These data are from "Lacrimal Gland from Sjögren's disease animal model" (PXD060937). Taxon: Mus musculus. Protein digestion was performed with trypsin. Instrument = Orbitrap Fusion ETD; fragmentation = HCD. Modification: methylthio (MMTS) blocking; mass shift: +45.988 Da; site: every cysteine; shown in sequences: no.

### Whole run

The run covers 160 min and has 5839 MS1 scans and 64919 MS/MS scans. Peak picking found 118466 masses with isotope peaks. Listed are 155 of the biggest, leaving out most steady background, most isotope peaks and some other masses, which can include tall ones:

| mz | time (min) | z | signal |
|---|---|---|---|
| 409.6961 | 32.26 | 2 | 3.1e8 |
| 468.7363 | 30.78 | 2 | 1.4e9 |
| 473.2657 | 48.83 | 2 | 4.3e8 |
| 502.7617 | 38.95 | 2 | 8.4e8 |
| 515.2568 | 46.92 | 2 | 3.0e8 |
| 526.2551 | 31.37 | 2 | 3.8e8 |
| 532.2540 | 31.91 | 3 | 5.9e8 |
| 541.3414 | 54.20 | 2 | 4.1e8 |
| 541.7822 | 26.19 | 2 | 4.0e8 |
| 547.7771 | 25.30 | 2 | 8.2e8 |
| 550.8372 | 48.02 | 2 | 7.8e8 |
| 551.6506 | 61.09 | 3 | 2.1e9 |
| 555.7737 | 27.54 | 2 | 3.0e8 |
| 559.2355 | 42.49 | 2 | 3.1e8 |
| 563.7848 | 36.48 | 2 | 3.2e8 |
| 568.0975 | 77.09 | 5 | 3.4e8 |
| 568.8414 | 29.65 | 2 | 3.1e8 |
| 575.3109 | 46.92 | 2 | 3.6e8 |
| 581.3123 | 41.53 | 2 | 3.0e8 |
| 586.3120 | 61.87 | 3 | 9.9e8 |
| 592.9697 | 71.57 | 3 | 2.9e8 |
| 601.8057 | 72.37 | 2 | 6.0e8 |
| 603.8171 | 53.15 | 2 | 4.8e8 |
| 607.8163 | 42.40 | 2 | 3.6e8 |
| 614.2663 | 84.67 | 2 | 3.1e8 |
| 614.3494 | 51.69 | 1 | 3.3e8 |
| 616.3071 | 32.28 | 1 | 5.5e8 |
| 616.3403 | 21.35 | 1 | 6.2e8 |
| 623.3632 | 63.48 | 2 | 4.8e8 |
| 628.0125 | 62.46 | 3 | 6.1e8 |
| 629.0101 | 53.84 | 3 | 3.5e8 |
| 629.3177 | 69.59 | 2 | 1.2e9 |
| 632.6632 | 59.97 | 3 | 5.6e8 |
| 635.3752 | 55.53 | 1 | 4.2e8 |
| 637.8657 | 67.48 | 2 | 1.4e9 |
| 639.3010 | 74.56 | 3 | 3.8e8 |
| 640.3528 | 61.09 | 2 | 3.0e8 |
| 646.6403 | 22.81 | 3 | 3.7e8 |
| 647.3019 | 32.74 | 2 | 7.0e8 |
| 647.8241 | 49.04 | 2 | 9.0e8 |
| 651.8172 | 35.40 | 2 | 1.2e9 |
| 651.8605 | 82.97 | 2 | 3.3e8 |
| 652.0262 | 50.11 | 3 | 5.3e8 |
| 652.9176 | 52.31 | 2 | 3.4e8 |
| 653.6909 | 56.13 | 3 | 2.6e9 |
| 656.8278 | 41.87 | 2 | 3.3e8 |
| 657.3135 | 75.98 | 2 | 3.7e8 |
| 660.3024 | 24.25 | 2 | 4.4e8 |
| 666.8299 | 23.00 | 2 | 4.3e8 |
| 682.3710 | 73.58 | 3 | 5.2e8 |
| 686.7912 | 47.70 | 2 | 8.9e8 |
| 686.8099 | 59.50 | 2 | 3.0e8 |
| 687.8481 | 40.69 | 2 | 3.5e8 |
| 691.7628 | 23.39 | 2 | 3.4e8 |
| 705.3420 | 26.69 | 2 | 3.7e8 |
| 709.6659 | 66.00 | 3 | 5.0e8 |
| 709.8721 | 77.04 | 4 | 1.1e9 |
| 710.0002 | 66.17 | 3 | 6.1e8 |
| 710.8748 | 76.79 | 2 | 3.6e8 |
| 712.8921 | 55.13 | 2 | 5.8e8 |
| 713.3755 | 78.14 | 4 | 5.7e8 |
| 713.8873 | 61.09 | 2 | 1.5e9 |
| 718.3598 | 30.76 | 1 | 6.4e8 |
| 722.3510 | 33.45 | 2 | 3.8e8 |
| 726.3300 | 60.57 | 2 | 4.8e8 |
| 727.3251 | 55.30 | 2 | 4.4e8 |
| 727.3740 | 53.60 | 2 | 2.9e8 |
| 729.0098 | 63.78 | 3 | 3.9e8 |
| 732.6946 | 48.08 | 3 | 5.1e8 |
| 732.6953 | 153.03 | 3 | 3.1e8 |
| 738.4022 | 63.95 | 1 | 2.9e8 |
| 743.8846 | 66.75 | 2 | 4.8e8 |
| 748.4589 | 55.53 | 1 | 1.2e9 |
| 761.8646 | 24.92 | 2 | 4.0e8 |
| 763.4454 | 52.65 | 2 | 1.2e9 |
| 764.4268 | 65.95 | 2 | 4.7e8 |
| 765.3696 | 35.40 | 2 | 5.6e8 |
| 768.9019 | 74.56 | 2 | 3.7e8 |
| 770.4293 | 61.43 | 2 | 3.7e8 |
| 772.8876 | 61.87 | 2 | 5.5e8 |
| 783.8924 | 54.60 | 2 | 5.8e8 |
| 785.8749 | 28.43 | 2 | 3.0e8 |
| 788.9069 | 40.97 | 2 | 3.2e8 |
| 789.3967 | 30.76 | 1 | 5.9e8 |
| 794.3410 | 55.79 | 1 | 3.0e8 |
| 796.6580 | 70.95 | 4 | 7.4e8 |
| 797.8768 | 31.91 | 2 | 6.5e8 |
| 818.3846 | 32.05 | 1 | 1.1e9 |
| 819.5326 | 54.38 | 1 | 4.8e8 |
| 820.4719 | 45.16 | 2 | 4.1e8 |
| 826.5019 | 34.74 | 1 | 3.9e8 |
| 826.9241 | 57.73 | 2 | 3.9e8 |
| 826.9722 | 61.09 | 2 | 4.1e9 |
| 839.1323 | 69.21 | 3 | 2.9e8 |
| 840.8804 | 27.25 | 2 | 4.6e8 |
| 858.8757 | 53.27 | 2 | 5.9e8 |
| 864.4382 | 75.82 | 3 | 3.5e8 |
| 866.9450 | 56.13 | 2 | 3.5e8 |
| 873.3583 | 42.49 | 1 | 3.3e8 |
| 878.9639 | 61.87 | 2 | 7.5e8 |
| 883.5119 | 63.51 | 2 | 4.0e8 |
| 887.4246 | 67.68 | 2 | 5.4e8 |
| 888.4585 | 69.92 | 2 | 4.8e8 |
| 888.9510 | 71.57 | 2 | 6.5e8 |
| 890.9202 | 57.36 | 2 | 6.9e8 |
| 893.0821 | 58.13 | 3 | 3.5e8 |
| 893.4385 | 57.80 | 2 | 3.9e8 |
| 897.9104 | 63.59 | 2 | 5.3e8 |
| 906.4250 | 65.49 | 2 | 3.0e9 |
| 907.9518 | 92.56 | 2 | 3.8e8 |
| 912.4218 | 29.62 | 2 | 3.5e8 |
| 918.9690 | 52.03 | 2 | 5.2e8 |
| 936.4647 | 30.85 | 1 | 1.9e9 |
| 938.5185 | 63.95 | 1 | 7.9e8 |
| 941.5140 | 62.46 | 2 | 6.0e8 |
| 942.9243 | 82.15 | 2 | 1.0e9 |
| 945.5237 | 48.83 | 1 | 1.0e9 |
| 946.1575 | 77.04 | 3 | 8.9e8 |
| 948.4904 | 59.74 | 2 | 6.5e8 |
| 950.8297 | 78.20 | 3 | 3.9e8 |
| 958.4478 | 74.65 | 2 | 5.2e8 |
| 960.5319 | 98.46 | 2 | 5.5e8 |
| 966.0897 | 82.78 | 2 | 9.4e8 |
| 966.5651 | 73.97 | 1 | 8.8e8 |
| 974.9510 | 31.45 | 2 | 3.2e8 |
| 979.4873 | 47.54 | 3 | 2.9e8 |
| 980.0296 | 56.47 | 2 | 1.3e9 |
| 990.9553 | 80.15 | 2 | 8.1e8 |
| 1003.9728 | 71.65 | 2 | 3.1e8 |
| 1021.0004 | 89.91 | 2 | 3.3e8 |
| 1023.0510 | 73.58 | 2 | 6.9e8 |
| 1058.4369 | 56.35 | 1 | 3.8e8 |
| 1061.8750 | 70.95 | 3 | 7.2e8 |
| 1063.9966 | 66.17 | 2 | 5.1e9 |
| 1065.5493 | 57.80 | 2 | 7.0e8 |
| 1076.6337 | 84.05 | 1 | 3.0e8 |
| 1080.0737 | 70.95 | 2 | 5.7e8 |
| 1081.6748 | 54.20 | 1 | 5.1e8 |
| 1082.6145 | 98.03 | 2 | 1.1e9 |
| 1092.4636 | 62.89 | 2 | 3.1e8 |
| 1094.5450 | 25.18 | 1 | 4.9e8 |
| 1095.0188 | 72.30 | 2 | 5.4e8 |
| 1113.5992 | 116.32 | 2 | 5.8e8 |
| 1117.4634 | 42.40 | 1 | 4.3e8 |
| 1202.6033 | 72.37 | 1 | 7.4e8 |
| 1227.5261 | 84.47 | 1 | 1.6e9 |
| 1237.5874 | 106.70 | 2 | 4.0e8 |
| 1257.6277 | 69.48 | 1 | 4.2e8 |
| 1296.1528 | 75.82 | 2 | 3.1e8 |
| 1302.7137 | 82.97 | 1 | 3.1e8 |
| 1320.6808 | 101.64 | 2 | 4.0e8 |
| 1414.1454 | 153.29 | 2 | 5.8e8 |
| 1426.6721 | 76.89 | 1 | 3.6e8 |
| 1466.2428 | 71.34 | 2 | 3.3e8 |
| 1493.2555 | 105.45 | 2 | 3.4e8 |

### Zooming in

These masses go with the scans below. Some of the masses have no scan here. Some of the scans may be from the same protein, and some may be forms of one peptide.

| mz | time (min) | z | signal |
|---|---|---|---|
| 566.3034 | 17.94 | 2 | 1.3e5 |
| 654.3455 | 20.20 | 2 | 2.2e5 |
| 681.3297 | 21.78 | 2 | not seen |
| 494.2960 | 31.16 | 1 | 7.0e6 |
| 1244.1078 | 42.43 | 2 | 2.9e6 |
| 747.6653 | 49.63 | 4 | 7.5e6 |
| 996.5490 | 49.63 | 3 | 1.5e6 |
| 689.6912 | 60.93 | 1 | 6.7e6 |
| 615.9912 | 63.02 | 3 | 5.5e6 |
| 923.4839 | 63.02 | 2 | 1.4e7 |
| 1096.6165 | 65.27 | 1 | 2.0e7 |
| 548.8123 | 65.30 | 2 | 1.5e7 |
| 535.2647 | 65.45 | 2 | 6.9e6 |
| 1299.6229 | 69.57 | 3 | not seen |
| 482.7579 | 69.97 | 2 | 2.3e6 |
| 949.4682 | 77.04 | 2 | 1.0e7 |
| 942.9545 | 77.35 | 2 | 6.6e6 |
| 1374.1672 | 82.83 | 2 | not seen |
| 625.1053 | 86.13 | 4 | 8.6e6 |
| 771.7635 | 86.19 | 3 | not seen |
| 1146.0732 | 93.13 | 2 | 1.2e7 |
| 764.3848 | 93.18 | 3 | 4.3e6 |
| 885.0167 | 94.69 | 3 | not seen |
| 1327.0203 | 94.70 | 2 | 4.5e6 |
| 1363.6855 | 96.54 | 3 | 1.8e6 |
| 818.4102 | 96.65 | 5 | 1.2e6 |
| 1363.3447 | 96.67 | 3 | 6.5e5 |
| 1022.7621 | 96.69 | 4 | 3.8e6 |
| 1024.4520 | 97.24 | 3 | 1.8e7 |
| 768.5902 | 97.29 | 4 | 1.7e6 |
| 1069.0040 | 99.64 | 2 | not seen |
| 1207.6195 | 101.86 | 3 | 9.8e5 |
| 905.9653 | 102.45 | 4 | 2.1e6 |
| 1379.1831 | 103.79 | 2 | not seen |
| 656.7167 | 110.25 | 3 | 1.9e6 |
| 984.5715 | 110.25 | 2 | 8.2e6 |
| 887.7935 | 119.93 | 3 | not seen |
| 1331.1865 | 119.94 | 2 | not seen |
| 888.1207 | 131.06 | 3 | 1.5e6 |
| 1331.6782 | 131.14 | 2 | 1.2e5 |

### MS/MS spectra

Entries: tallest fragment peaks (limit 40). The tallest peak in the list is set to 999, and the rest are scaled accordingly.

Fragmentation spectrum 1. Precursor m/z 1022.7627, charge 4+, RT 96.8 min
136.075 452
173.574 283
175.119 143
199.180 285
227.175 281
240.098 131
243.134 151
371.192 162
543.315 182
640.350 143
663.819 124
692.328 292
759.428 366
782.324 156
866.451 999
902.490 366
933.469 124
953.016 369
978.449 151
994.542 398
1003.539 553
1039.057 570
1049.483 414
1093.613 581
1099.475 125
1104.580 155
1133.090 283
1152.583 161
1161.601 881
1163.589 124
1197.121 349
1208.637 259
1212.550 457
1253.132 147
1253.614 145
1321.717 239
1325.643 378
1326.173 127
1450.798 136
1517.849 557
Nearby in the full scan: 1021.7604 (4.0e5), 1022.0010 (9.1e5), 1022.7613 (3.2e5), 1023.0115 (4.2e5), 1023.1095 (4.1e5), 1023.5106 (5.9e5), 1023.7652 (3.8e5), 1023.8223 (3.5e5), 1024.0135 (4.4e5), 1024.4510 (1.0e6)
Assignment: LLYECNPVAYIIEQAGGMATTGTQPVLDVKPESIHQR
Confidence: near certain, 99%
Source protein: Fructose-1,6-bisphosphatase isozyme 2 (Fbp2, P70695)
Labelled peaks:
866.451  y7
1161.601  y22^2
1093.613  y9
1039.057  y19^2
1517.849  y13
1003.539  y18^2
1212.550  b10
136.075  Y immonium
1049.483  b9
994.542  y8
1325.643  b11
953.016  y17^2
902.490  y16^2
759.428  y13^2
1197.121  y23^2
199.180  a2
1133.090  y21^2
227.175  b2
1208.637  y10
1321.717  y11
371.192  IEQ internal
782.324  b6
1104.580  y20^2
978.449  b8
243.134  IE internal
175.119  y1
640.350  y5

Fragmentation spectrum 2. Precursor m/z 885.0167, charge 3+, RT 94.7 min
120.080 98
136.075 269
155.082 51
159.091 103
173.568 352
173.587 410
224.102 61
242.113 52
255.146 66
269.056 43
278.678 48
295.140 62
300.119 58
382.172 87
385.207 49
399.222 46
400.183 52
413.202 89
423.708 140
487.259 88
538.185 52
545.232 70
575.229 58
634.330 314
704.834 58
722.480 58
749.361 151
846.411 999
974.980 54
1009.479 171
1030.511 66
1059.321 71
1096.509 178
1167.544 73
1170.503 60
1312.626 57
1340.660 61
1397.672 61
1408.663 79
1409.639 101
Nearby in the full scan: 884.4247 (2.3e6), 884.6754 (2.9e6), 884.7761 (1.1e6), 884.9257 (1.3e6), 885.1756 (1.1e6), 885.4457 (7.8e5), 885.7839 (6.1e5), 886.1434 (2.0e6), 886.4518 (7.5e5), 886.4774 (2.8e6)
Assignment: DGSDYEGWCWPGSASYPDFTNPR
Confidence: very likely, 90%
Source protein: Neutral alpha-glucosidase AB (Ganab, Q8BHN3)
Labelled peaks:
846.411  y7
634.330  y5
136.075  Y immonium
1096.509  y9
1009.479  y8
749.361  y6
423.708  y7^2
159.091  W immonium
120.080  F immonium
487.259  y4
1408.663  y13
1167.544  y10
1059.321  b9
255.146  y2-NH3
224.102  PGS-H2O internal
704.834  y13^2
538.185  b5
242.113  PGS internal
400.183  PGSAS internal
155.082  PG internal

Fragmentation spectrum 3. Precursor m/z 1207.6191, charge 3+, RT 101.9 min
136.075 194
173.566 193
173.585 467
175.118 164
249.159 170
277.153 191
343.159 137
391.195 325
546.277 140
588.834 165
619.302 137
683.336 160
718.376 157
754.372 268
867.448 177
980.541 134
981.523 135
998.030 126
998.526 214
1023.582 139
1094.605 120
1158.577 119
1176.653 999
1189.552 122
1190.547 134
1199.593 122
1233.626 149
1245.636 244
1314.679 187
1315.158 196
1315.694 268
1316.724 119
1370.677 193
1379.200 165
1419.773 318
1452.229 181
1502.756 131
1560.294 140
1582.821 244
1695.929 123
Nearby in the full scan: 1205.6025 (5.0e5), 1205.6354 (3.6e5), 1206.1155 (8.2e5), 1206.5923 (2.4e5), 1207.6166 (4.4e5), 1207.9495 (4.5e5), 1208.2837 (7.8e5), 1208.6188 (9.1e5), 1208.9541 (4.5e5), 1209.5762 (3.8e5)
Assignment: LYNLDVFQYELNNPMALYGSVPVLLAHSFHR
Confidence: near certain, 99%
Source protein: Neutral alpha-glucosidase AB (Ganab, Q8BHN3)
Labelled peaks:
1176.653  y10
391.195  b3
1419.773  y13
754.372  y6
1582.821  y14
998.526  y18^2 iso1
136.075  Y immonium
277.153  b2
1314.679  y23^2
1452.229  y25^2
867.448  y7
249.159  a2
588.834  y10^2
175.118  y1
683.336  y5
718.376  b6
546.277  y4
343.159  NLD internal
619.302  b5
980.541  y8
998.030  y18^2
1695.929  y15

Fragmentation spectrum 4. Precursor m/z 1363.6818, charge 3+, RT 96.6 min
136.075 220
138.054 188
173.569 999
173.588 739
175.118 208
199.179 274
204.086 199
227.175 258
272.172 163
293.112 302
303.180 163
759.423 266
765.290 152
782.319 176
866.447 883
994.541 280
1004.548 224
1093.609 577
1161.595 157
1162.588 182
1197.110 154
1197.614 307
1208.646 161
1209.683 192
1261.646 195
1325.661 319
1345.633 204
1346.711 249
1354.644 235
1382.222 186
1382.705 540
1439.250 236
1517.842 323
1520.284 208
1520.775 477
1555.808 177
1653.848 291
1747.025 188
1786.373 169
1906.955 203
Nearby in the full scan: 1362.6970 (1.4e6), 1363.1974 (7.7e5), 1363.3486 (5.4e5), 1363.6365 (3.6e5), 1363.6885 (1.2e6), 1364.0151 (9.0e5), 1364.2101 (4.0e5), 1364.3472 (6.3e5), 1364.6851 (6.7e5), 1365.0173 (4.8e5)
Assignment: LLYECNPVAYIIEQAGGMATTGTQPVLDVKPESIHQR with an M+1 precursor
Confidence: very likely, 90%
Source protein: Fructose-1,6-bisphosphatase isozyme 2 (Fbp2, P70695)
Labelled peaks:
866.447  y7
1093.609  y9
1520.775  y28^2 iso1
1517.842  y13
1325.661  y25^2
1197.614  y23^2 iso1
293.112  YE internal
1653.848  y31^2
994.541  y8
199.179  a2
759.423  y13^2
227.175  b2
136.075  Y immonium
175.118  y1
1520.284  y28^2
1555.808  y29^2
782.319  b6
303.180  y2
1208.646  y10
1161.595  y22^2
1197.110  y23^2
765.290  b6-NH3

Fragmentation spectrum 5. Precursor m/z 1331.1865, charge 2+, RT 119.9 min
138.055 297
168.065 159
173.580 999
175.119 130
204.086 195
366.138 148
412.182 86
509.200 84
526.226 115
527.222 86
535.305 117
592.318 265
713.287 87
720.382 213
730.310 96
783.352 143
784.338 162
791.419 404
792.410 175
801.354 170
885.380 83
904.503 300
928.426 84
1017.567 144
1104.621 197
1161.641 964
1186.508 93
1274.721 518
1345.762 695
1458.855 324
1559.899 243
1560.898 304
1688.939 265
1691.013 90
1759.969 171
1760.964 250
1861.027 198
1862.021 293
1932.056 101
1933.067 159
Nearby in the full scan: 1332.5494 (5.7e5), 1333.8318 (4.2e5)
Assignment: NGSGLDWATAETLALGSLLAQGFNVR
Confidence: near certain, 99%
Source protein: 2-oxoadipate dehydrogenase complex component E1 (Dhtkd1, A2ATU0)
Labelled peaks:
1161.641  y11
1345.762  y13
1274.721  y12
791.419  y7
1458.855  y14
1560.898  y15 iso1
904.503  y8
1862.021  y18 iso1
592.318  y5
1688.939  y16
1760.964  y17 iso1
1559.899  y15
720.382  y6
1861.027  y18
1104.621  y10
1759.969  y17
801.354  b8
784.338  b8-NH3
1933.067  y19 iso1
783.352  b8-H2O
175.119  y1
535.305  y4
526.226  b6-H2O
1932.056  y19
730.310  b7
1186.508  b12-NH3
713.287  b7-NH3
412.182  b5-NH3
885.380  b9-NH3

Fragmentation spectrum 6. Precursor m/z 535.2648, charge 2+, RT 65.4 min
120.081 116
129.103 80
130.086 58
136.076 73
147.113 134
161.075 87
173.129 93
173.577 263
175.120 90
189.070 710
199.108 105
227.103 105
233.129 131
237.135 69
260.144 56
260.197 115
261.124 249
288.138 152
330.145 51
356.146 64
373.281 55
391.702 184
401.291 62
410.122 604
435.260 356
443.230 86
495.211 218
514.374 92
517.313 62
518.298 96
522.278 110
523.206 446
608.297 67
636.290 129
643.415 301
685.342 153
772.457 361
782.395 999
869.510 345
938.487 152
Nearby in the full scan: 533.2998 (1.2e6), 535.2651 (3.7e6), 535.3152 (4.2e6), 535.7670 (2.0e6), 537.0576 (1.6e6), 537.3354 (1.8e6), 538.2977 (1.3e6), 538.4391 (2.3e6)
Assignment: MGVPYCIIK
Confidence: near certain, 99%
Source protein: Large ribosomal subunit protein eL8 (Rpl7a, P12970)
Labelled peaks:
782.395  y6
189.070  b2
410.122  PYC internal
523.206  PYCI internal
391.702  y6^2
685.342  y5
938.487  y8
288.138  b3
147.113  y1
636.290  PYCII internal
260.197  y2
522.278  y4
161.075  a2
129.103  y1-H2O
136.076  Y immonium
130.086  y1-NH3
260.144  a3
373.281  y3
Looks chimeric with: LSPEELLLR (2+), giving y1 175.120, y3 401.291, y4 514.374, y5 643.415, y6 772.457, y7 869.510

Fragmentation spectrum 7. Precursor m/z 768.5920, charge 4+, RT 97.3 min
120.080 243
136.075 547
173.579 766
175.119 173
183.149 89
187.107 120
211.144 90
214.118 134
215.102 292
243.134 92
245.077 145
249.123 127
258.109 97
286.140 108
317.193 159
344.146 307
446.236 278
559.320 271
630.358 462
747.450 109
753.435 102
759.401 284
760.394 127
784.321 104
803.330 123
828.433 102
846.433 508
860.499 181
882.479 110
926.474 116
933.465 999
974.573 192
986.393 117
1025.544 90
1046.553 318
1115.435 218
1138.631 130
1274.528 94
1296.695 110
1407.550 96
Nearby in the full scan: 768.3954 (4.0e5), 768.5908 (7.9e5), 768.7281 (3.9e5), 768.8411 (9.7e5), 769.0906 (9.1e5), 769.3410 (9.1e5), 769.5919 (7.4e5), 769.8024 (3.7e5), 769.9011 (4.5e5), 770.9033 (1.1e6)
Assignment: VDEFPLCGHMVSDEYEQLSSEALEAAR
Confidence: near certain, 99%
Source protein: Large ribosomal subunit protein uL16 (Rpl10, Q6ZWV3) (or a close relative)
Labelled peaks:
933.465  y9
136.075  Y immonium
846.433  y8
630.358  y6
1046.553  y10
344.146  b3
215.102  b2
759.401  y7
446.236  y4
559.320  y5
120.080  F immonium
175.119  y1
317.193  y3
245.077  DE internal
803.330  b14^2
187.107  a2
258.109  EQ internal
1274.528  b11
243.134  LE internal
211.144  PL internal
183.149  PL-CO internal

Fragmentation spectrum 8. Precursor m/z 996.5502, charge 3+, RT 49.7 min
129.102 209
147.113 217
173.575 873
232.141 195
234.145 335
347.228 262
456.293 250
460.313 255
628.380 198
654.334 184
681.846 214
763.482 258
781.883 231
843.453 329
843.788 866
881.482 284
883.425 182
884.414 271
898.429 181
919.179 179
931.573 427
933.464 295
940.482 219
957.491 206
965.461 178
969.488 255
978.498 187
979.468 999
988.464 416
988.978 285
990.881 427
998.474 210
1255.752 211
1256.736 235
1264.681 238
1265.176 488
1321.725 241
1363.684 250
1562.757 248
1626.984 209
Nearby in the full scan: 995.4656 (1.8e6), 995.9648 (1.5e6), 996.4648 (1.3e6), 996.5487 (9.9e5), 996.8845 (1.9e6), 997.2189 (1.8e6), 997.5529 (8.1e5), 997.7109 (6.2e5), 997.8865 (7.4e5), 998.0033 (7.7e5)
Assignment: LVSRPPLPAPAVGIGTVHQQQHEDILSK
Confidence: very likely, 90%
Source protein: 2-oxoadipate dehydrogenase complex component E1 (Dhtkd1, A2ATU0)
Labelled peaks:
1265.176  b24^2 iso1
990.881  parent-NH3^3
931.573  b9
234.145  y2
347.228  y3
763.482  b7
460.313  y4
456.293  b4
1264.681  b24^2
147.113  y1
681.846  y11^2
1255.752  b13
129.102  y1-H2O
628.380  b13^2

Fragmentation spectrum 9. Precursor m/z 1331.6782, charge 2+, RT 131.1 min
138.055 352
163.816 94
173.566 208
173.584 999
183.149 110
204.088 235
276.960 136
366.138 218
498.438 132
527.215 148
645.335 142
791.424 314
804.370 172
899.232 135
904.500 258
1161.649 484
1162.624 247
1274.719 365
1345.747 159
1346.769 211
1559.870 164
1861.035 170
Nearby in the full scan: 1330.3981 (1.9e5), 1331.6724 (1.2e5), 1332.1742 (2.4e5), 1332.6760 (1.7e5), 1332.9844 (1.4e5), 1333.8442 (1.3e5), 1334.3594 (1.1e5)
Relative to scan 5, the neutral mass is about 0.98 Da heavier. Shared peaks include scan 5's y7, y8, y11, y12, y13, y15 and y18.
Assignment: N[+0.9840]GSGLDWATAETLALGSLLAQGFNVR
Confidence: very likely, 85%
Source protein: 2-oxoadipate dehydrogenase complex component E1 (Dhtkd1, A2ATU0)
Labelled peaks:
1161.649  y11
1274.719  y12
791.424  y7
904.500  y8
1861.035  y18
1559.870  y15
1345.747  y13
527.215  b6-H2O

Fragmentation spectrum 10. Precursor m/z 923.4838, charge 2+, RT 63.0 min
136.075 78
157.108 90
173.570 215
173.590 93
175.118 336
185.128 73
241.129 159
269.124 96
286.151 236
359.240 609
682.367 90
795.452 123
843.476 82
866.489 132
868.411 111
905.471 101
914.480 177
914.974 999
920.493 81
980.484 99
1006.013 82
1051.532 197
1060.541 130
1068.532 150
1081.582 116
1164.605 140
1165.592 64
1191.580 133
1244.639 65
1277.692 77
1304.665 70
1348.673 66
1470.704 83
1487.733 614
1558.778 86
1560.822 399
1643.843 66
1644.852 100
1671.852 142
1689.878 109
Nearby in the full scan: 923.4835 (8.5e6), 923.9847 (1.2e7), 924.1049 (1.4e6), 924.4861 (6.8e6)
Assignment: REPWLLASQYQDAIR
Confidence: near certain, 99%
Source protein: Neutral alpha-glucosidase AB (Ganab, Q8BHN3)
Labelled peaks:
914.974  parent-NH3^2
1487.733  b12
359.240  y3
1560.822  y13
175.118  y1
286.151  b2
1051.532  y9
914.480  parent-H2O^2
1671.852  b14
1164.605  y10
866.489  b7
795.452  b6
1081.582  b9
1689.878  y14
980.484  y8
269.124  b2-NH3
157.108  y1-H2O
682.367  b5
1558.778  b13
1470.704  b12-NH3
136.075  Y immonium
1277.692  y11
185.128  LA internal
1244.639  b10

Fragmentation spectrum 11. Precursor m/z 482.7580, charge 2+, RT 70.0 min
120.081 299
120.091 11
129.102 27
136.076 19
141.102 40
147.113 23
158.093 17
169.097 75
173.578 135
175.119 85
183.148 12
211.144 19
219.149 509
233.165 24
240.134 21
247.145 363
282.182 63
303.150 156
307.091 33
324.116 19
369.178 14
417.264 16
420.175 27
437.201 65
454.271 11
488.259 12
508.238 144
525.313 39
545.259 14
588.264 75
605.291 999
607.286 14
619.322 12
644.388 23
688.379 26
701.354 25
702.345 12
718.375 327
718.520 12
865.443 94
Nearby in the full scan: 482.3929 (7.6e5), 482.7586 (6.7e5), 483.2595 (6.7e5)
Assignment: VFLPALCR
Confidence: near certain, 99%
Source protein: Large ribosomal subunit protein eL8 (Rpl7a, P12970)
Labelled peaks:
605.291  y5
219.149  a2
247.145  b2
718.375  y6
120.081  F immonium
303.150  y5^2
508.238  y4
865.443  y7
175.119  y1
588.264  y5-NH3
169.097  PA internal
437.201  y3
282.182  LPA internal
141.102  PA-CO internal
307.091  y2-NH3
420.175  y3-NH3
701.354  y6-NH3
324.116  y2
211.144  LP internal
158.093  y1-NH3
183.148  LP-CO internal

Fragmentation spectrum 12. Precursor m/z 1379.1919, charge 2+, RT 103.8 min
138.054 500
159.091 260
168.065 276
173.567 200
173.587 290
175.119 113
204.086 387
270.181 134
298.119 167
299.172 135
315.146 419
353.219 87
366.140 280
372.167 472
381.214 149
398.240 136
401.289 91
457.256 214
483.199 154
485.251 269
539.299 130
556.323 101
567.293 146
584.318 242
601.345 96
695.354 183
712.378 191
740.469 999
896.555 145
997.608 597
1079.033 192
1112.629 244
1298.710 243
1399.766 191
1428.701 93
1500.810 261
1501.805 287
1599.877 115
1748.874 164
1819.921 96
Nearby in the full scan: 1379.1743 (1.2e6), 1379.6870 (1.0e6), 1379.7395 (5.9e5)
Assignment: WQGLVQPEACVTTWDTGVPLELLR
Confidence: near certain, 99%
Source protein: 2-oxoadipate dehydrogenase complex component E1 (Dhtkd1, A2ATU0)
Labelled peaks:
740.469  y6
997.608  y9
372.167  b3
315.146  b2
1501.805  y13 iso1
485.251  b4
1500.810  y13
159.091  W immonium
1112.629  y10
1298.710  y11
584.318  b5
457.256  a4
1079.033  y19-NH3^2
1399.766  y12
712.378  b6
695.354  b6-NH3
298.119  b2-NH3
1748.874  y15
567.293  b5-NH3
896.555  y8
398.240  QGLV internal
299.172  QGL internal
270.181  GLV internal
1599.877  y14
175.119  y1
556.323  a5
1819.921  y16
401.289  y3

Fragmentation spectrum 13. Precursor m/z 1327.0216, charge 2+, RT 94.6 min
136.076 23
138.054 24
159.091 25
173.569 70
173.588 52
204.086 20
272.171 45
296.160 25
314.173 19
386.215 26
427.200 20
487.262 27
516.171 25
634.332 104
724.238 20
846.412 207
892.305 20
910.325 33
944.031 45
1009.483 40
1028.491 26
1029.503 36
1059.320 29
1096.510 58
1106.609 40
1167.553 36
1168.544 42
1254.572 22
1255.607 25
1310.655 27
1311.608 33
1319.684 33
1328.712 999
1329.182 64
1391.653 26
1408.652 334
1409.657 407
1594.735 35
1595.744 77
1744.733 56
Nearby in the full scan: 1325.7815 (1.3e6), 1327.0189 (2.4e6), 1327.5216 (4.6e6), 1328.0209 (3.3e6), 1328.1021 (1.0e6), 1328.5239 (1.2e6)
Same neutral mass as scan 2, in a different charge state and at about the same time. Recurring here: that scan's b9, y4, y5, y7, y8, y9, y10 and y13.
Assignment: DGSDYEGWCWPGSASYPDFTNPR
Confidence: near certain, 99%
Source protein: Neutral alpha-glucosidase AB (Ganab, Q8BHN3)
Labelled peaks:
1409.657  y13 iso1
1408.652  y13
846.412  y7
634.332  y5
1096.510  y9
272.171  y2
1009.483  y8
1167.553  y10
1594.735  y14
1311.608  y12
910.325  b8
1059.320  b9
487.262  y4
386.215  y3
159.091  W immonium
136.076  Y immonium
1254.572  y11
892.305  b8-H2O
724.238  b7

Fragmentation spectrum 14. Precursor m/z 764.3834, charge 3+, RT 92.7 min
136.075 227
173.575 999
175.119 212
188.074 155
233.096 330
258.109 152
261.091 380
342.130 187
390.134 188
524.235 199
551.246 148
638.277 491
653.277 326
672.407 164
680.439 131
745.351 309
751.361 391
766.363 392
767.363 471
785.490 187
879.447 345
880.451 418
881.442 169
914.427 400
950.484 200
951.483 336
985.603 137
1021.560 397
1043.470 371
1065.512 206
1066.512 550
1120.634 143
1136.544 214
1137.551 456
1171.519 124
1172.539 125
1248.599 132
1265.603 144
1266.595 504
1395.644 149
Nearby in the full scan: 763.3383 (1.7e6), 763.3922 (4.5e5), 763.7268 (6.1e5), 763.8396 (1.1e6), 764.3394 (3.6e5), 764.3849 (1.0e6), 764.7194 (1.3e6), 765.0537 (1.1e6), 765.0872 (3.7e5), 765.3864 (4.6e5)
Assignment: VPLILGSPEDVQEYLSCVQR
Confidence: very likely, 90%
Source protein: Fructose-1,6-bisphosphatase isozyme 2 (Fbp2, P70695)
Labelled peaks:
638.277  y5
914.427  y7
1021.560  b10
751.361  y6
1043.470  y8
136.075  Y immonium
175.119  y1
342.130  PED internal
551.246  y4
1120.634  b11
680.439  b7
1171.519  y9

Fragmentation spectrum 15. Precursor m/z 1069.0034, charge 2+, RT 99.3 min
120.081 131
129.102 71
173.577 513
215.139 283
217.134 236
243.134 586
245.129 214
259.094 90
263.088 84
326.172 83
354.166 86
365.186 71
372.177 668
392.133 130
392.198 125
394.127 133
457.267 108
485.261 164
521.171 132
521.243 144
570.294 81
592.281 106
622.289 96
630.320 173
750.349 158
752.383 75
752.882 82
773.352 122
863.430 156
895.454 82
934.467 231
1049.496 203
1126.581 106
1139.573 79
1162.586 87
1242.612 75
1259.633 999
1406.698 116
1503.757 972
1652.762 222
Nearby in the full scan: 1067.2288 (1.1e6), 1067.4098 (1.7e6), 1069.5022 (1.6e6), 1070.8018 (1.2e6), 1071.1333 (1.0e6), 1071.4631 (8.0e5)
Assignment: LEELCPFPLDALQQEMSK
Confidence: near certain, 99%
Source protein: 2-oxoadipate dehydrogenase complex component E1 (Dhtkd1, A2ATU0)
Labelled peaks:
1259.633  y11
1503.757  y13
372.177  b3
243.134  b2
215.139  a2
217.134  PF-CO internal
934.467  y8
1652.762  y14
245.129  PF internal
1049.496  y9
630.320  y11^2
485.261  b4
750.349  y6
863.430  y7
394.127  CPF internal
521.171  EELC internal
120.081  F immonium
392.133  ELC internal
1406.698  y12
457.267  a4
622.289  y5
259.094  EE internal
1162.586  y10
354.166  b3-H2O
263.088  LC internal
326.172  PLD internal
752.882  y13^2 iso1
570.294  PFPLD internal
1242.612  y11-NH3
752.383  y13^2
129.102  y1-H2O
365.186  y3

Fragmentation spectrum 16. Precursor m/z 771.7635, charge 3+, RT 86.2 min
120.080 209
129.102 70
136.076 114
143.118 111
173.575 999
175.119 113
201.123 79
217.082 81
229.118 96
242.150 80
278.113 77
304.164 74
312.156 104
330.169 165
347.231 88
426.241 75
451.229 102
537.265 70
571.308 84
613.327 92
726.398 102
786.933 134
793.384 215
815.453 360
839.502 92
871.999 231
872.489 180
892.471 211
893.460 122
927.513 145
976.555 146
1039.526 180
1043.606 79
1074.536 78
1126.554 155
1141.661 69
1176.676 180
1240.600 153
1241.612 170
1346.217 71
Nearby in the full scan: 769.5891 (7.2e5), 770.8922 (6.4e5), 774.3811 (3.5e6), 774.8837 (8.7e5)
Assignment: LDTLQLGPDALTVHLIHEVTK
Confidence: near certain, 99%
Source protein: Neutral alpha-glucosidase AB (Ganab, Q8BHN3)
Labelled peaks:
815.453  y15^2
871.999  y16^2
1176.676  y10
330.169  b3
976.555  y8
927.513  y17-NH3^2
786.933  y14^2
312.156  b3-H2O
229.118  b2
613.327  y5
839.502  y7
347.231  y3
571.308  b5
201.123  a2
129.102  y1-H2O

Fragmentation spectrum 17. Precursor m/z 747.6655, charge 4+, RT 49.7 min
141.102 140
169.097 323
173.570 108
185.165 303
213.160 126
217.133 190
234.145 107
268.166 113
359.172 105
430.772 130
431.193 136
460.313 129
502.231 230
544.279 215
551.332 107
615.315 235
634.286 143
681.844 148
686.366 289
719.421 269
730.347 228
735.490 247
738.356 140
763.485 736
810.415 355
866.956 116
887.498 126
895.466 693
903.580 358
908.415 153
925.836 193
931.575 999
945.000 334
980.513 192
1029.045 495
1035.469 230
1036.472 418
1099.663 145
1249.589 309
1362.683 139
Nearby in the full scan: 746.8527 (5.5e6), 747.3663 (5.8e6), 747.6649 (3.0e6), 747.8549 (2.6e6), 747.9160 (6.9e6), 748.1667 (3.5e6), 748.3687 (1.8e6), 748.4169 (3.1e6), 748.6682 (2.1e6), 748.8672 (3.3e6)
Same neutral mass as scan 8, in a different charge state and at about the same time. Shared peaks include scan 8's b7, b9, y2, y4 and y11^2.
Assignment: LVSRPPLPAPAVGIGTVHQQQHEDILSK
Confidence: very likely, 90%
Source protein: 2-oxoadipate dehydrogenase complex component E1 (Dhtkd1, A2ATU0)
Labelled peaks:
931.575  b9
763.485  b7
895.466  y16^2
1029.045  y19^2
903.580  a9
810.415  y14^2
945.000  y17^2
169.097  PA internal
185.165  a2
686.366  y19^3
735.490  a7
925.836  y26^3
980.513  y18^2
681.844  y11^2
1099.663  b11
141.102  PA-CO internal
1362.683  y11
430.772  b8^2
460.313  y4
213.160  b2
866.956  y15^2
268.166  PAV internal
234.145  y2

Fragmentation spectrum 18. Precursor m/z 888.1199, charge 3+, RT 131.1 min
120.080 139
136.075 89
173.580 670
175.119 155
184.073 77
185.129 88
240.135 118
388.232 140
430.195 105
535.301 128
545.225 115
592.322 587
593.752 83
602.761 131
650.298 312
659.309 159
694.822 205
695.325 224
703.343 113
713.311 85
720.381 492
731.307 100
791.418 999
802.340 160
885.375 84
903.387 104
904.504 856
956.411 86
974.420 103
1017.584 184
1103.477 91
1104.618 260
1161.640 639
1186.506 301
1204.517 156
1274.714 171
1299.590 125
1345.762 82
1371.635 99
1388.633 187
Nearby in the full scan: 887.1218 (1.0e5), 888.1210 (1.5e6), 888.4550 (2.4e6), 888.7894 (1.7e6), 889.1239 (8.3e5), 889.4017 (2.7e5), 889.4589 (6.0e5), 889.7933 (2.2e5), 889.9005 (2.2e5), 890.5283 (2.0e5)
Same neutral mass as scan 9, at another charge and at about the same time. Shared peaks include scan 9's y7, y8, y11, y12 and y13.
Assignment: N[+0.9840]GSGLDWATAETLALGSLLAQGFNVR
Confidence: near certain, 98%
Source protein: 2-oxoadipate dehydrogenase complex component E1 (Dhtkd1, A2ATU0)
Labelled peaks:
791.418  y7
904.504  y8
1161.640  y11
592.322  y5
720.381  y6
1186.506  b12-H2O
1104.618  y10
1388.633  b14
1017.584  y9
1274.714  y12
802.340  b8
1204.517  b12
175.119  y1
388.232  y3
120.080  F immonium
535.301  y4
1299.590  b13-H2O
545.225  b6
430.195  b5
903.387  b9
974.420  b10
731.307  b7
1103.477  b11
185.129  LA internal
956.411  b10-H2O
885.375  b9-H2O
1345.762  y13

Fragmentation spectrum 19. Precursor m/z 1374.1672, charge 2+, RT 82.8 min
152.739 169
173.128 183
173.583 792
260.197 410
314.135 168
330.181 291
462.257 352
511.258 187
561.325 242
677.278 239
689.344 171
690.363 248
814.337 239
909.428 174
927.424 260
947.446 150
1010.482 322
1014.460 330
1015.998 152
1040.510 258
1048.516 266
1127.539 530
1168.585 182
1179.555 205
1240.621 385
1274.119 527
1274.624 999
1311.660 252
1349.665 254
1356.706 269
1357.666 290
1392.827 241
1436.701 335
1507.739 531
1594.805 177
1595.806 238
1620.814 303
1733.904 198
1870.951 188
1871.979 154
Assignment: SIPDTYAEHLIASGLMTQEEVSDIK
Confidence: very likely, 90%
Source protein: 2-oxoadipate dehydrogenase complex component E1 (Dhtkd1, A2ATU0)
Labelled peaks:
1274.624  y11-H2O
1507.739  y14
1127.539  b10
1274.119  y23^2
260.197  y2
1240.621  b11
462.257  y4
1436.701  y13
1014.460  b9
1620.814  y15
1048.516  y9
1349.665  y12
1311.660  b12
690.363  y6
561.325  y5
677.278  PDTYAE internal
1179.555  y10
1733.904  y16
1870.951  y17
173.128  a2
314.135  PDT internal

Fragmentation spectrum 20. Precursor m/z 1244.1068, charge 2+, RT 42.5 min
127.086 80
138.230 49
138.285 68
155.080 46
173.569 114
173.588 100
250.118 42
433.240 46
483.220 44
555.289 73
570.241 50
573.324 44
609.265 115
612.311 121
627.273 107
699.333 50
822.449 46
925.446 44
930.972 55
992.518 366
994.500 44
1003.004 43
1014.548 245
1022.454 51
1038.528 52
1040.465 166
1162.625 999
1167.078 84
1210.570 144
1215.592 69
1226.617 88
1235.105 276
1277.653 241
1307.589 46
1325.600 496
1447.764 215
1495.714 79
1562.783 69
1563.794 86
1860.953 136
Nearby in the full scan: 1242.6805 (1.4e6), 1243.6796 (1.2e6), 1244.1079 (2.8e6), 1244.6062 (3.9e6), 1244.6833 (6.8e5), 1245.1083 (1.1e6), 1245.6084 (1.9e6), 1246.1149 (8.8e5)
Assignment: not identified

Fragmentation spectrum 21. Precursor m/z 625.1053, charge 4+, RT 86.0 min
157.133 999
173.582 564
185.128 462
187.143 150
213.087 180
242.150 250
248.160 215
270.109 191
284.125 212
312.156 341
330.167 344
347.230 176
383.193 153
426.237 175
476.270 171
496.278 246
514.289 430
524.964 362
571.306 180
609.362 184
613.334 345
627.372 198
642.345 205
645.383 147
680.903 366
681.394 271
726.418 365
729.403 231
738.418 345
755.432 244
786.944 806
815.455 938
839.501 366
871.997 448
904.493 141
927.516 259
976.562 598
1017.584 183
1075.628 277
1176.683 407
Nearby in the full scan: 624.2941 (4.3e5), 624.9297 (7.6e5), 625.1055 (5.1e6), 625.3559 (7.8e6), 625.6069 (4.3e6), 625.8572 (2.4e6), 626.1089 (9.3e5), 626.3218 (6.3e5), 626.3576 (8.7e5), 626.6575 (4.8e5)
Compared with scan 16, this peptide measures about 184.12 Da heavier. The peaks in common include that scan's y3, y5, y7, y8, y10, y14^2, y15^2 and y16^2. Moved by the same mass: scan 16's b3 to 514.289 (b5 here), b5 to 755.432 (b7 here).
Assignment: ALLDTLQLGPDALTVHLIHEVTK
Confidence: near certain, 99%
Source protein: Neutral alpha-glucosidase AB (Ganab, Q8BHN3)
Labelled peaks:
157.133  a2
815.455  y15^2
786.944  y14^2
976.562  y8
185.128  b2
871.997  y16^2
514.289  b5
1176.683  y10
680.903  y12^2
839.501  y7
726.418  y6
524.964  y14^3
738.418  y13^2
613.334  y5
330.167  LDT internal
312.156  LDT-H2O internal
1075.628  y9
927.516  y17-NH3^2
242.150  LQ internal
496.278  b5-H2O
755.432  b7
248.160  y2
284.125  PDA internal
627.372  b6
270.109  GPD internal
609.362  b6-H2O
213.087  PD internal
347.230  y3
476.270  y4
383.193  LGPD internal
645.383  y11^2

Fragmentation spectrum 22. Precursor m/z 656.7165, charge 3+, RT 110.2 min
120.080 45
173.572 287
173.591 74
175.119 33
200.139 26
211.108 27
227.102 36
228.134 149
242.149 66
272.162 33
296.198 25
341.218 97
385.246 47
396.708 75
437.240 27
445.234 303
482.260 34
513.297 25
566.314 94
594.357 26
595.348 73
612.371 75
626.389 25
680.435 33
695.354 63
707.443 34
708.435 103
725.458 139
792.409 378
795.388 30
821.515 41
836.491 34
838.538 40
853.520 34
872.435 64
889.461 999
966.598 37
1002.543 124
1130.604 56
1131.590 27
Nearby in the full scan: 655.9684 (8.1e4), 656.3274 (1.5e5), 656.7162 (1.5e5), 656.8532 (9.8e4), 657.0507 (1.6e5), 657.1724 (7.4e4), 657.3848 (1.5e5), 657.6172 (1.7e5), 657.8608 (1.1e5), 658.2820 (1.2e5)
Assignment: LNLLTGLLQLPPELMFR
Confidence: near certain, 99%
Source protein: 2-oxoadipate dehydrogenase complex component E1 (Dhtkd1, A2ATU0)
Labelled peaks:
889.461  y7
792.409  y6
445.234  y7^2
228.134  b2
725.458  b7
1002.543  y8
708.435  b7-NH3
341.218  b3
566.314  y4
396.708  y6^2
612.371  b6
595.348  b6-NH3
242.149  LQ internal
872.435  y7-NH3
695.354  y5
1130.604  y9
385.246  LLTG internal
120.080  F immonium
821.515  b8-NH3
838.538  b8
966.598  b9
227.102  PE internal
707.443  b7-H2O
175.119  y1
272.162  LTG internal
437.240  LPPE internal
211.108  b2-NH3
200.139  a2
594.357  b6-H2O

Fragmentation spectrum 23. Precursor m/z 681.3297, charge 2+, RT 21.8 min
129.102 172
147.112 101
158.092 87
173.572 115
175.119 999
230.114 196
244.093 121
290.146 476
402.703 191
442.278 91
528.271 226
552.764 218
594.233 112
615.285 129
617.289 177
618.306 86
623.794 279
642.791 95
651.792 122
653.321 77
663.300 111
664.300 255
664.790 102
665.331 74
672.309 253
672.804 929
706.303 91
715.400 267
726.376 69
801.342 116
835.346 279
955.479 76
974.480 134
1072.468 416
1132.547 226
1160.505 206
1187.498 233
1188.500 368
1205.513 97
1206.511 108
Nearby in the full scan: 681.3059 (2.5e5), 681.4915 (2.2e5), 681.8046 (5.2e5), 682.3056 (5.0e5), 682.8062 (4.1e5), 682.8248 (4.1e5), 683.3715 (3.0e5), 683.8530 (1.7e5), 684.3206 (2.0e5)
Assignment: TQSASGDPEVDKK
Confidence: likely, 65%
Source protein: Eukaryotic translation initiation factor 2A (Eif2a, Q8BJW6), if the peptide is right
Labelled peaks:
715.400  y6
1132.547  y11
230.114  b2
129.102  y1-H2O
974.480  y9
147.112  y1

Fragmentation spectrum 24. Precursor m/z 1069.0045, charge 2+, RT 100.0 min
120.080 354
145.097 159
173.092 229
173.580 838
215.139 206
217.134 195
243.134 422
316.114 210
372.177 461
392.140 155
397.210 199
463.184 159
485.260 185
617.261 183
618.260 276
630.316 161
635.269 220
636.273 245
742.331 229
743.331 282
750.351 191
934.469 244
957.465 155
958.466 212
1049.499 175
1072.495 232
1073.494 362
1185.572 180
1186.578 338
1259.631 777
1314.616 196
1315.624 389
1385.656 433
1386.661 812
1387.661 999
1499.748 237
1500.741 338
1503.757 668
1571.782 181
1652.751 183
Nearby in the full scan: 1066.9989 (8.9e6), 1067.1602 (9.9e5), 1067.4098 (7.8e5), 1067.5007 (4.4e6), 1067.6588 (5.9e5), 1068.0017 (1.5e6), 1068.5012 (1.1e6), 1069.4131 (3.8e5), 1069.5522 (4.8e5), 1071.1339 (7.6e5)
Same precursor as scan 15. Recurring here: that scan's b4, y6, y8, y9, y11, y11^2, y13 and y14.
Assignment: LEELCPFPLDALQQEMSK
Confidence: very likely, 90%
Source protein: 2-oxoadipate dehydrogenase complex component E1 (Dhtkd1, A2ATU0)
Labelled peaks:
1387.661  b12
1259.631  y11
1503.757  y13
372.177  b3
243.134  b2
120.080  F immonium
934.469  y8
215.139  a2
397.210  PLDA internal
750.351  y6
485.260  b4
1652.751  y14
1049.499  y9
630.316  y11^2

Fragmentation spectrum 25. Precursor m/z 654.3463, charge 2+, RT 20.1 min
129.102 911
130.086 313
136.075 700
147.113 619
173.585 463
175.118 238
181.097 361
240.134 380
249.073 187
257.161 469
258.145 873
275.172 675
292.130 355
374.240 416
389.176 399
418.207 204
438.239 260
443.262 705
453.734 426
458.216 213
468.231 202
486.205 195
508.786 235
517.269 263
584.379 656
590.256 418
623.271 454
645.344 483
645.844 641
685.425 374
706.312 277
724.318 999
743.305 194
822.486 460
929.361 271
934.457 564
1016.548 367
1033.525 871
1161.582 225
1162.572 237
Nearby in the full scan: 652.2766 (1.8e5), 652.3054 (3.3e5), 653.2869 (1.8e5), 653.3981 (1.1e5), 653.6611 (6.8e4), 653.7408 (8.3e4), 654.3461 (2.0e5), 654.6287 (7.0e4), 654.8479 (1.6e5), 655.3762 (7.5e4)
Assignment: YQGHHTPIVQK
Confidence: near certain, 99%
Source protein: Cytochrome c oxidase subunit 3 (mt-Co3, P00416)
Labelled peaks:
724.318  b6
129.102  y1-H2O
258.145  y2-NH3
1033.525  b9
136.075  Y immonium
275.172  y2
584.379  y5
645.844  parent-H2O^2 iso1
147.113  y1
934.457  b8
645.344  parent-H2O^2
257.161  y2-H2O
822.486  y7
623.271  b5
374.240  y3
685.425  y6
292.130  b2
130.086  y1-NH3
706.312  b6-H2O
517.269  b9^2
508.786  y9^2
1161.582  b10
458.216  a4
486.205  b4

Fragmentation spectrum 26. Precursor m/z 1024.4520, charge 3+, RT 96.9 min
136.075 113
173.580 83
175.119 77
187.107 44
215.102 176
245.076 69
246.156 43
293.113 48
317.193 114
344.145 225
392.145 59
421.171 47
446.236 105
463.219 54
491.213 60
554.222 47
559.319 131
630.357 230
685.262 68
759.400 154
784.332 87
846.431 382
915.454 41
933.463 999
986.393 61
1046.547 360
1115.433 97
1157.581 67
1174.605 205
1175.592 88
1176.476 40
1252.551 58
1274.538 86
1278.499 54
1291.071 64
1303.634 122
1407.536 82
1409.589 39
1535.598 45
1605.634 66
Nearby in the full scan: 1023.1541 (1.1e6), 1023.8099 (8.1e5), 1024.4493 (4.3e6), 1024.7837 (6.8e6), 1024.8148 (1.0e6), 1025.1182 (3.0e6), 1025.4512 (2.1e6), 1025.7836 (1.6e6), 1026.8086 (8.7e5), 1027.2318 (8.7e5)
Same neutral mass as scan 7, at another charge and at about the same time. Recurring here: that scan's y3, y4, y5, y6, y7, y8, y9 and y10.
Assignment: VDEFPLCGHMVSDEYEQLSSEALEAAR
Confidence: near certain, 99%
Source protein: Large ribosomal subunit protein uL16 (Rpl10, Q6ZWV3) (or a close relative)
Labelled peaks:
933.463  y9
846.431  y8
1046.547  y10
630.357  y6
344.145  b3
1174.605  y11
215.102  b2
759.400  y7
559.319  y5
317.193  y3
136.075  Y immonium
446.236  y4
1274.538  b11
175.119  y1
245.076  DE internal
685.262  PLCGHM internal
1157.581  y11-NH3
1605.634  b14
1291.071  y23^2
491.213  b4
392.145  DEF internal
463.219  a4
293.113  EY internal
421.171  YEQ internal
554.222  PLCGH internal
187.107  a2
246.156  y2
915.454  y9-H2O

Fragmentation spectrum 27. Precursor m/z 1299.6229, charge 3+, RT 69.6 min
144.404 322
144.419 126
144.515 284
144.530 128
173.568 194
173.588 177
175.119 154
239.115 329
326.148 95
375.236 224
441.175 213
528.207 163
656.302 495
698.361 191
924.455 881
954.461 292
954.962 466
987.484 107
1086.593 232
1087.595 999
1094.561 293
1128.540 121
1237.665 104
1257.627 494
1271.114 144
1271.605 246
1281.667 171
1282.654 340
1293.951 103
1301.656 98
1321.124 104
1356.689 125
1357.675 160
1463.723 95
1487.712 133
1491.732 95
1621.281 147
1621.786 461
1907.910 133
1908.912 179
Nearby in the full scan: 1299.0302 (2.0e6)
Assignment: THSDSKPYGPTSVGLDFSLPGMEHVYGIPEHADSLR
Confidence: very likely, 90%
Source protein: Neutral alpha-glucosidase AB (Ganab, Q8BHN3)
Labelled peaks:
924.455  y8
656.302  b6
1257.627  y11
954.962  y17^2 iso1
1621.786  y30^2 iso1
239.115  b2
1094.561  y10
954.461  y17^2
375.236  y3
441.175  b4
698.361  y6
1908.912  y17 iso1
528.207  b5
175.119  y1
1621.281  y30^2
1907.910  y17
1356.689  y12
1293.951  parent-NH3^3
326.148  b3

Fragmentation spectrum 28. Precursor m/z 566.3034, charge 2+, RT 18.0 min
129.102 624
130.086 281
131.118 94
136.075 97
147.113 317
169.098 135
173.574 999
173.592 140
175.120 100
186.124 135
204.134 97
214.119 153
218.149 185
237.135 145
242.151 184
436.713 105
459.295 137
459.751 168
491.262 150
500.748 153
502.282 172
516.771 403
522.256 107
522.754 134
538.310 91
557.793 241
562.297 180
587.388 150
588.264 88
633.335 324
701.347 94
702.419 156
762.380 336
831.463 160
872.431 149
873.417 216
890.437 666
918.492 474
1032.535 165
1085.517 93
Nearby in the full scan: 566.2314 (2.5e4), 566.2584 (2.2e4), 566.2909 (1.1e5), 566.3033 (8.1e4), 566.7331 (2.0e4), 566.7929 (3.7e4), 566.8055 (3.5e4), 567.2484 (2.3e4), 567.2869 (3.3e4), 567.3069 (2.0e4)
Assignment: VNSEDKGALAK
Confidence: near certain, 99%
Source protein: Large ribosomal subunit protein eL8 (Rpl7a, P12970)
Labelled peaks:
129.102  y1-H2O
918.492  y9
516.771  y10^2
147.113  y1
130.086  y1-NH3
557.793  parent-NH3^2
218.149  y2
242.151  GAL internal
459.751  y9^2
1032.535  y10
831.463  y8
702.419  y7
214.119  b2
587.388  y6
459.295  y5
186.124  a2

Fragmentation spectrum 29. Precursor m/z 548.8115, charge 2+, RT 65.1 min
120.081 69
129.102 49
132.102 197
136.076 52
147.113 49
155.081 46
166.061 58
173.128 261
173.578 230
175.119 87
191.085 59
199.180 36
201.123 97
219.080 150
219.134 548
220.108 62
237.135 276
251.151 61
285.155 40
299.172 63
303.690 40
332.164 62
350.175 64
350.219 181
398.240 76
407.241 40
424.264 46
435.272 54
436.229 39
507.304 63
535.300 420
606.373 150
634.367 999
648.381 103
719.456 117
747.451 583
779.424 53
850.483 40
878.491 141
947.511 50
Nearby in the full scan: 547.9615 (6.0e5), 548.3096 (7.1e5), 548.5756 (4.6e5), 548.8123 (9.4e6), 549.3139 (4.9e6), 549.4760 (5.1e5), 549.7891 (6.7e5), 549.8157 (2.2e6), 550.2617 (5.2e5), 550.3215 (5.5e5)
Assignment: VHIGQVIMSI
Confidence: near certain, 99%
Source protein: Large ribosomal subunit protein uL16 (Rpl10, Q6ZWV3) (or a close relative)
Labelled peaks:
634.367  b6
747.451  b7
219.134  y2
535.300  b5
237.135  b2
132.102  y1
350.219  b3
219.080  MS internal
606.373  a6
878.491  b8
719.456  a7
201.123  y2-H2O
398.240  IGQV internal
350.175  y3
507.304  a5
299.172  IGQ internal
332.164  y3-H2O
251.151  HI internal
191.085  MS-CO internal
947.511  b9-H2O
285.155  GQV internal
407.241  b4
436.229  HIGQ internal

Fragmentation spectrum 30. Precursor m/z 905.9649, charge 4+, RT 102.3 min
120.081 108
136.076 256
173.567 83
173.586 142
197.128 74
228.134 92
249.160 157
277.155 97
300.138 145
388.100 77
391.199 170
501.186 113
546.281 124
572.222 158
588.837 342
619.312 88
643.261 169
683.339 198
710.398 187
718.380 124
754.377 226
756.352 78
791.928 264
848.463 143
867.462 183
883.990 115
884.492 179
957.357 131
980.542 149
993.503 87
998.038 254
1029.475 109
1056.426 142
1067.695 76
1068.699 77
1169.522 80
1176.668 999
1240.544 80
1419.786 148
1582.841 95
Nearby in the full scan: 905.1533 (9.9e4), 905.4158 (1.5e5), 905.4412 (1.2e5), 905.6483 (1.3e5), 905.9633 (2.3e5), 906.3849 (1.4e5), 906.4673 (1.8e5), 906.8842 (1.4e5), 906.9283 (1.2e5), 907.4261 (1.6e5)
The same neutral mass as scan 3, in a different charge state and at about the same time. Shared peaks include scan 3's y6, y7, y8, y10, y10^2, y13, y14 and y18^2.
Assignment: LYNLDVFQYELNNPMALYGSVPVLLAHSFHR
Confidence: near certain, 99%
Source protein: Neutral alpha-glucosidase AB (Ganab, Q8BHN3)
Labelled peaks:
1176.668  y10
588.837  y10^2
791.928  y14^2
136.076  Y immonium
998.038  y18^2
754.377  y6
683.339  y5
710.398  y13^2
867.462  y7
884.492  y16^2 iso1
391.199  b3
249.160  a2
980.542  y8
1419.786  y13
300.138  PMA internal
848.463  y15^2
718.380  b6
546.281  y4
883.990  y16^2
120.081  F immonium
277.155  b2
1582.841  y14
228.134  NL internal
619.312  b5
993.503  b8
197.128  VP internal

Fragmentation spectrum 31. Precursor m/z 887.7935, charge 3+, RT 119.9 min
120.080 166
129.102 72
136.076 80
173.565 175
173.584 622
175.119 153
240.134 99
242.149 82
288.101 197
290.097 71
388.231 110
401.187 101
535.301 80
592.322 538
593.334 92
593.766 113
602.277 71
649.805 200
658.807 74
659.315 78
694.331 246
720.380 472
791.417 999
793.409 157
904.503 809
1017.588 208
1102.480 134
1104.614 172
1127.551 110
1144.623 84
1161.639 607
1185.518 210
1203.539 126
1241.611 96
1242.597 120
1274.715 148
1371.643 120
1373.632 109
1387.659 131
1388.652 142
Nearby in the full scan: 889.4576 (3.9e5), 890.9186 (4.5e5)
Same neutral mass as scan 5, at another charge and at about the same time. Shared peaks include scan 5's y4, y5, y6, y7, y8, y10, y11 and y12.
Assignment: NGSGLDWATAETLALGSLLAQGFNVR
Confidence: near certain, 99%
Source protein: 2-oxoadipate dehydrogenase complex component E1 (Dhtkd1, A2ATU0)
Labelled peaks:
791.417  y7
904.503  y8
1161.639  y11
592.322  y5
720.380  y6
1185.518  b12-H2O
1017.588  y9
1104.614  y10
120.080  F immonium
175.119  y1
1274.715  y12
1388.652  b14 iso1
1102.480  b11
1387.659  b14
1203.539  b12
388.231  y3
1144.623  y11-NH3
242.149  ALG internal
535.301  y4

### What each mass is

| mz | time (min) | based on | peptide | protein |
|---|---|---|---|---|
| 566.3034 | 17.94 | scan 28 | VNSEDKGALAK | Rpl7a |
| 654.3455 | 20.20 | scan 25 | YQGHHTPIVQK | mt-Co3 |
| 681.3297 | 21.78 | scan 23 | TQSASGDPEVDKK (uncertain) | Eif2a, if the peptide is right |
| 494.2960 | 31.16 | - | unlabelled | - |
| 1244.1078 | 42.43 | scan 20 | unlabelled | - |
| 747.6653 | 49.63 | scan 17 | LVSRPPLPAPAVGIGTVHQQQHEDILSK | Dhtkd1 |
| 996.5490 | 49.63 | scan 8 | LVSRPPLPAPAVGIGTVHQQQHEDILSK | Dhtkd1 |
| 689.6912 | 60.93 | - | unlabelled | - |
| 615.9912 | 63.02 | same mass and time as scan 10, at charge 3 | REPWLLASQYQDAIR | Ganab |
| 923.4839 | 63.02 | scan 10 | REPWLLASQYQDAIR | Ganab |
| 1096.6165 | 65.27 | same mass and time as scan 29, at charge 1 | VHIGQVIMSI | Rpl10 (or a close relative) |
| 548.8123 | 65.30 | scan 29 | VHIGQVIMSI | Rpl10 (or a close relative) |
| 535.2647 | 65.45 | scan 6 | MGVPYCIIK | Rpl7a |
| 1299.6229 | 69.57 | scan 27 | THSDSKPYGPTSVGLDFSLPGMEHVYGIPEHADSLR | Ganab |
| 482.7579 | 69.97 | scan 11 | VFLPALCR | Rpl7a |
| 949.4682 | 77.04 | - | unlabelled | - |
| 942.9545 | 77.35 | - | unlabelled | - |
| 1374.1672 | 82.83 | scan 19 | SIPDTYAEHLIASGLMTQEEVSDIK | Dhtkd1 |
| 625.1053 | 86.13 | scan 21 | ALLDTLQLGPDALTVHLIHEVTK | Ganab |
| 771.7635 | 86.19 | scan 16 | LDTLQLGPDALTVHLIHEVTK | Ganab |
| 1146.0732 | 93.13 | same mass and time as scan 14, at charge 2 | VPLILGSPEDVQEYLSCVQR | Fbp2 |
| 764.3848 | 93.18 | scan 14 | VPLILGSPEDVQEYLSCVQR | Fbp2 |
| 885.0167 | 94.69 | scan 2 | DGSDYEGWCWPGSASYPDFTNPR | Ganab |
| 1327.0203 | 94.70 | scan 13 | DGSDYEGWCWPGSASYPDFTNPR | Ganab |
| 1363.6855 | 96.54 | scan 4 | LLYECNPVAYIIEQAGGMATTGTQPVLDVKPESIHQR with an M+1 precursor | Fbp2 |
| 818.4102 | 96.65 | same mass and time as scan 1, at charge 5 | LLYECNPVAYIIEQAGGMATTGTQPVLDVKPESIHQR | Fbp2 |
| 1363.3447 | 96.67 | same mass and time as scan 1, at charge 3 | LLYECNPVAYIIEQAGGMATTGTQPVLDVKPESIHQR | Fbp2 |
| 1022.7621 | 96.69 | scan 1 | LLYECNPVAYIIEQAGGMATTGTQPVLDVKPESIHQR | Fbp2 |
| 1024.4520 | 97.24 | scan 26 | VDEFPLCGHMVSDEYEQLSSEALEAAR | Rpl10 (or a close relative) |
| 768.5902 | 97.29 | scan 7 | VDEFPLCGHMVSDEYEQLSSEALEAAR | Rpl10 (or a close relative) |
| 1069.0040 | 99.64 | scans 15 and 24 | LEELCPFPLDALQQEMSK | Dhtkd1 |
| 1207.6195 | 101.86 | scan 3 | LYNLDVFQYELNNPMALYGSVPVLLAHSFHR | Ganab |
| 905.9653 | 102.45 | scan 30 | LYNLDVFQYELNNPMALYGSVPVLLAHSFHR | Ganab |
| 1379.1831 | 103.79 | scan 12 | WQGLVQPEACVTTWDTGVPLELLR | Dhtkd1 |
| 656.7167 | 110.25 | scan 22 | LNLLTGLLQLPPELMFR | Dhtkd1 |
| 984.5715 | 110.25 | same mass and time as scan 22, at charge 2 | LNLLTGLLQLPPELMFR | Dhtkd1 |
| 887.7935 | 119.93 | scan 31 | NGSGLDWATAETLALGSLLAQGFNVR | Dhtkd1 |
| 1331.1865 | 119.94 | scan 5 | NGSGLDWATAETLALGSLLAQGFNVR | Dhtkd1 |
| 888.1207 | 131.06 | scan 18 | N[+0.9840]GSGLDWATAETLALGSLLAQGFNVR | Dhtkd1 |
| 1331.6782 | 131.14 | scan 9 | N[+0.9840]GSGLDWATAETLALGSLLAQGFNVR | Dhtkd1 |

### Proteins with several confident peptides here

- Scans 1, 4 and 14: 2 peptides of Fructose-1,6-bisphosphatase isozyme 2 (Fbp2, P70695). These scans cover residues 278-334 of its 339 residues.
- Scans 2, 3, 10, 13, 16, 21, 27 and 30: 6 peptides of Neutral alpha-glucosidase AB (Ganab, Q8BHN3). These scans cover residues 62-84, 232-267, 279-309, 494-516 and 684-698 of its 944 residues.
- Scans 5, 8, 9, 12, 15, 17, 18, 19, 22, 24 and 31: 6 peptides of 2-oxoadipate dehydrogenase complex component E1 (Dhtkd1, A2ATU0). These scans cover residues 228-244, 458-482, 510-533, 566-591, 836-853 and 890-917 of its 921 residues.
- Scans 6, 11 and 28: 3 peptides of Large ribosomal subunit protein eL8 (Rpl7a, P12970). These scans cover residues 168-175, 177-185 and 207-217 of its 266 residues.
- Scans 7, 26 and 29: 2 peptides of Large ribosomal subunit protein uL16 (Rpl10, Q6ZWV3). These scans cover residues 43-69 and 129-138 of its 214 residues. Each could also come from a close relative.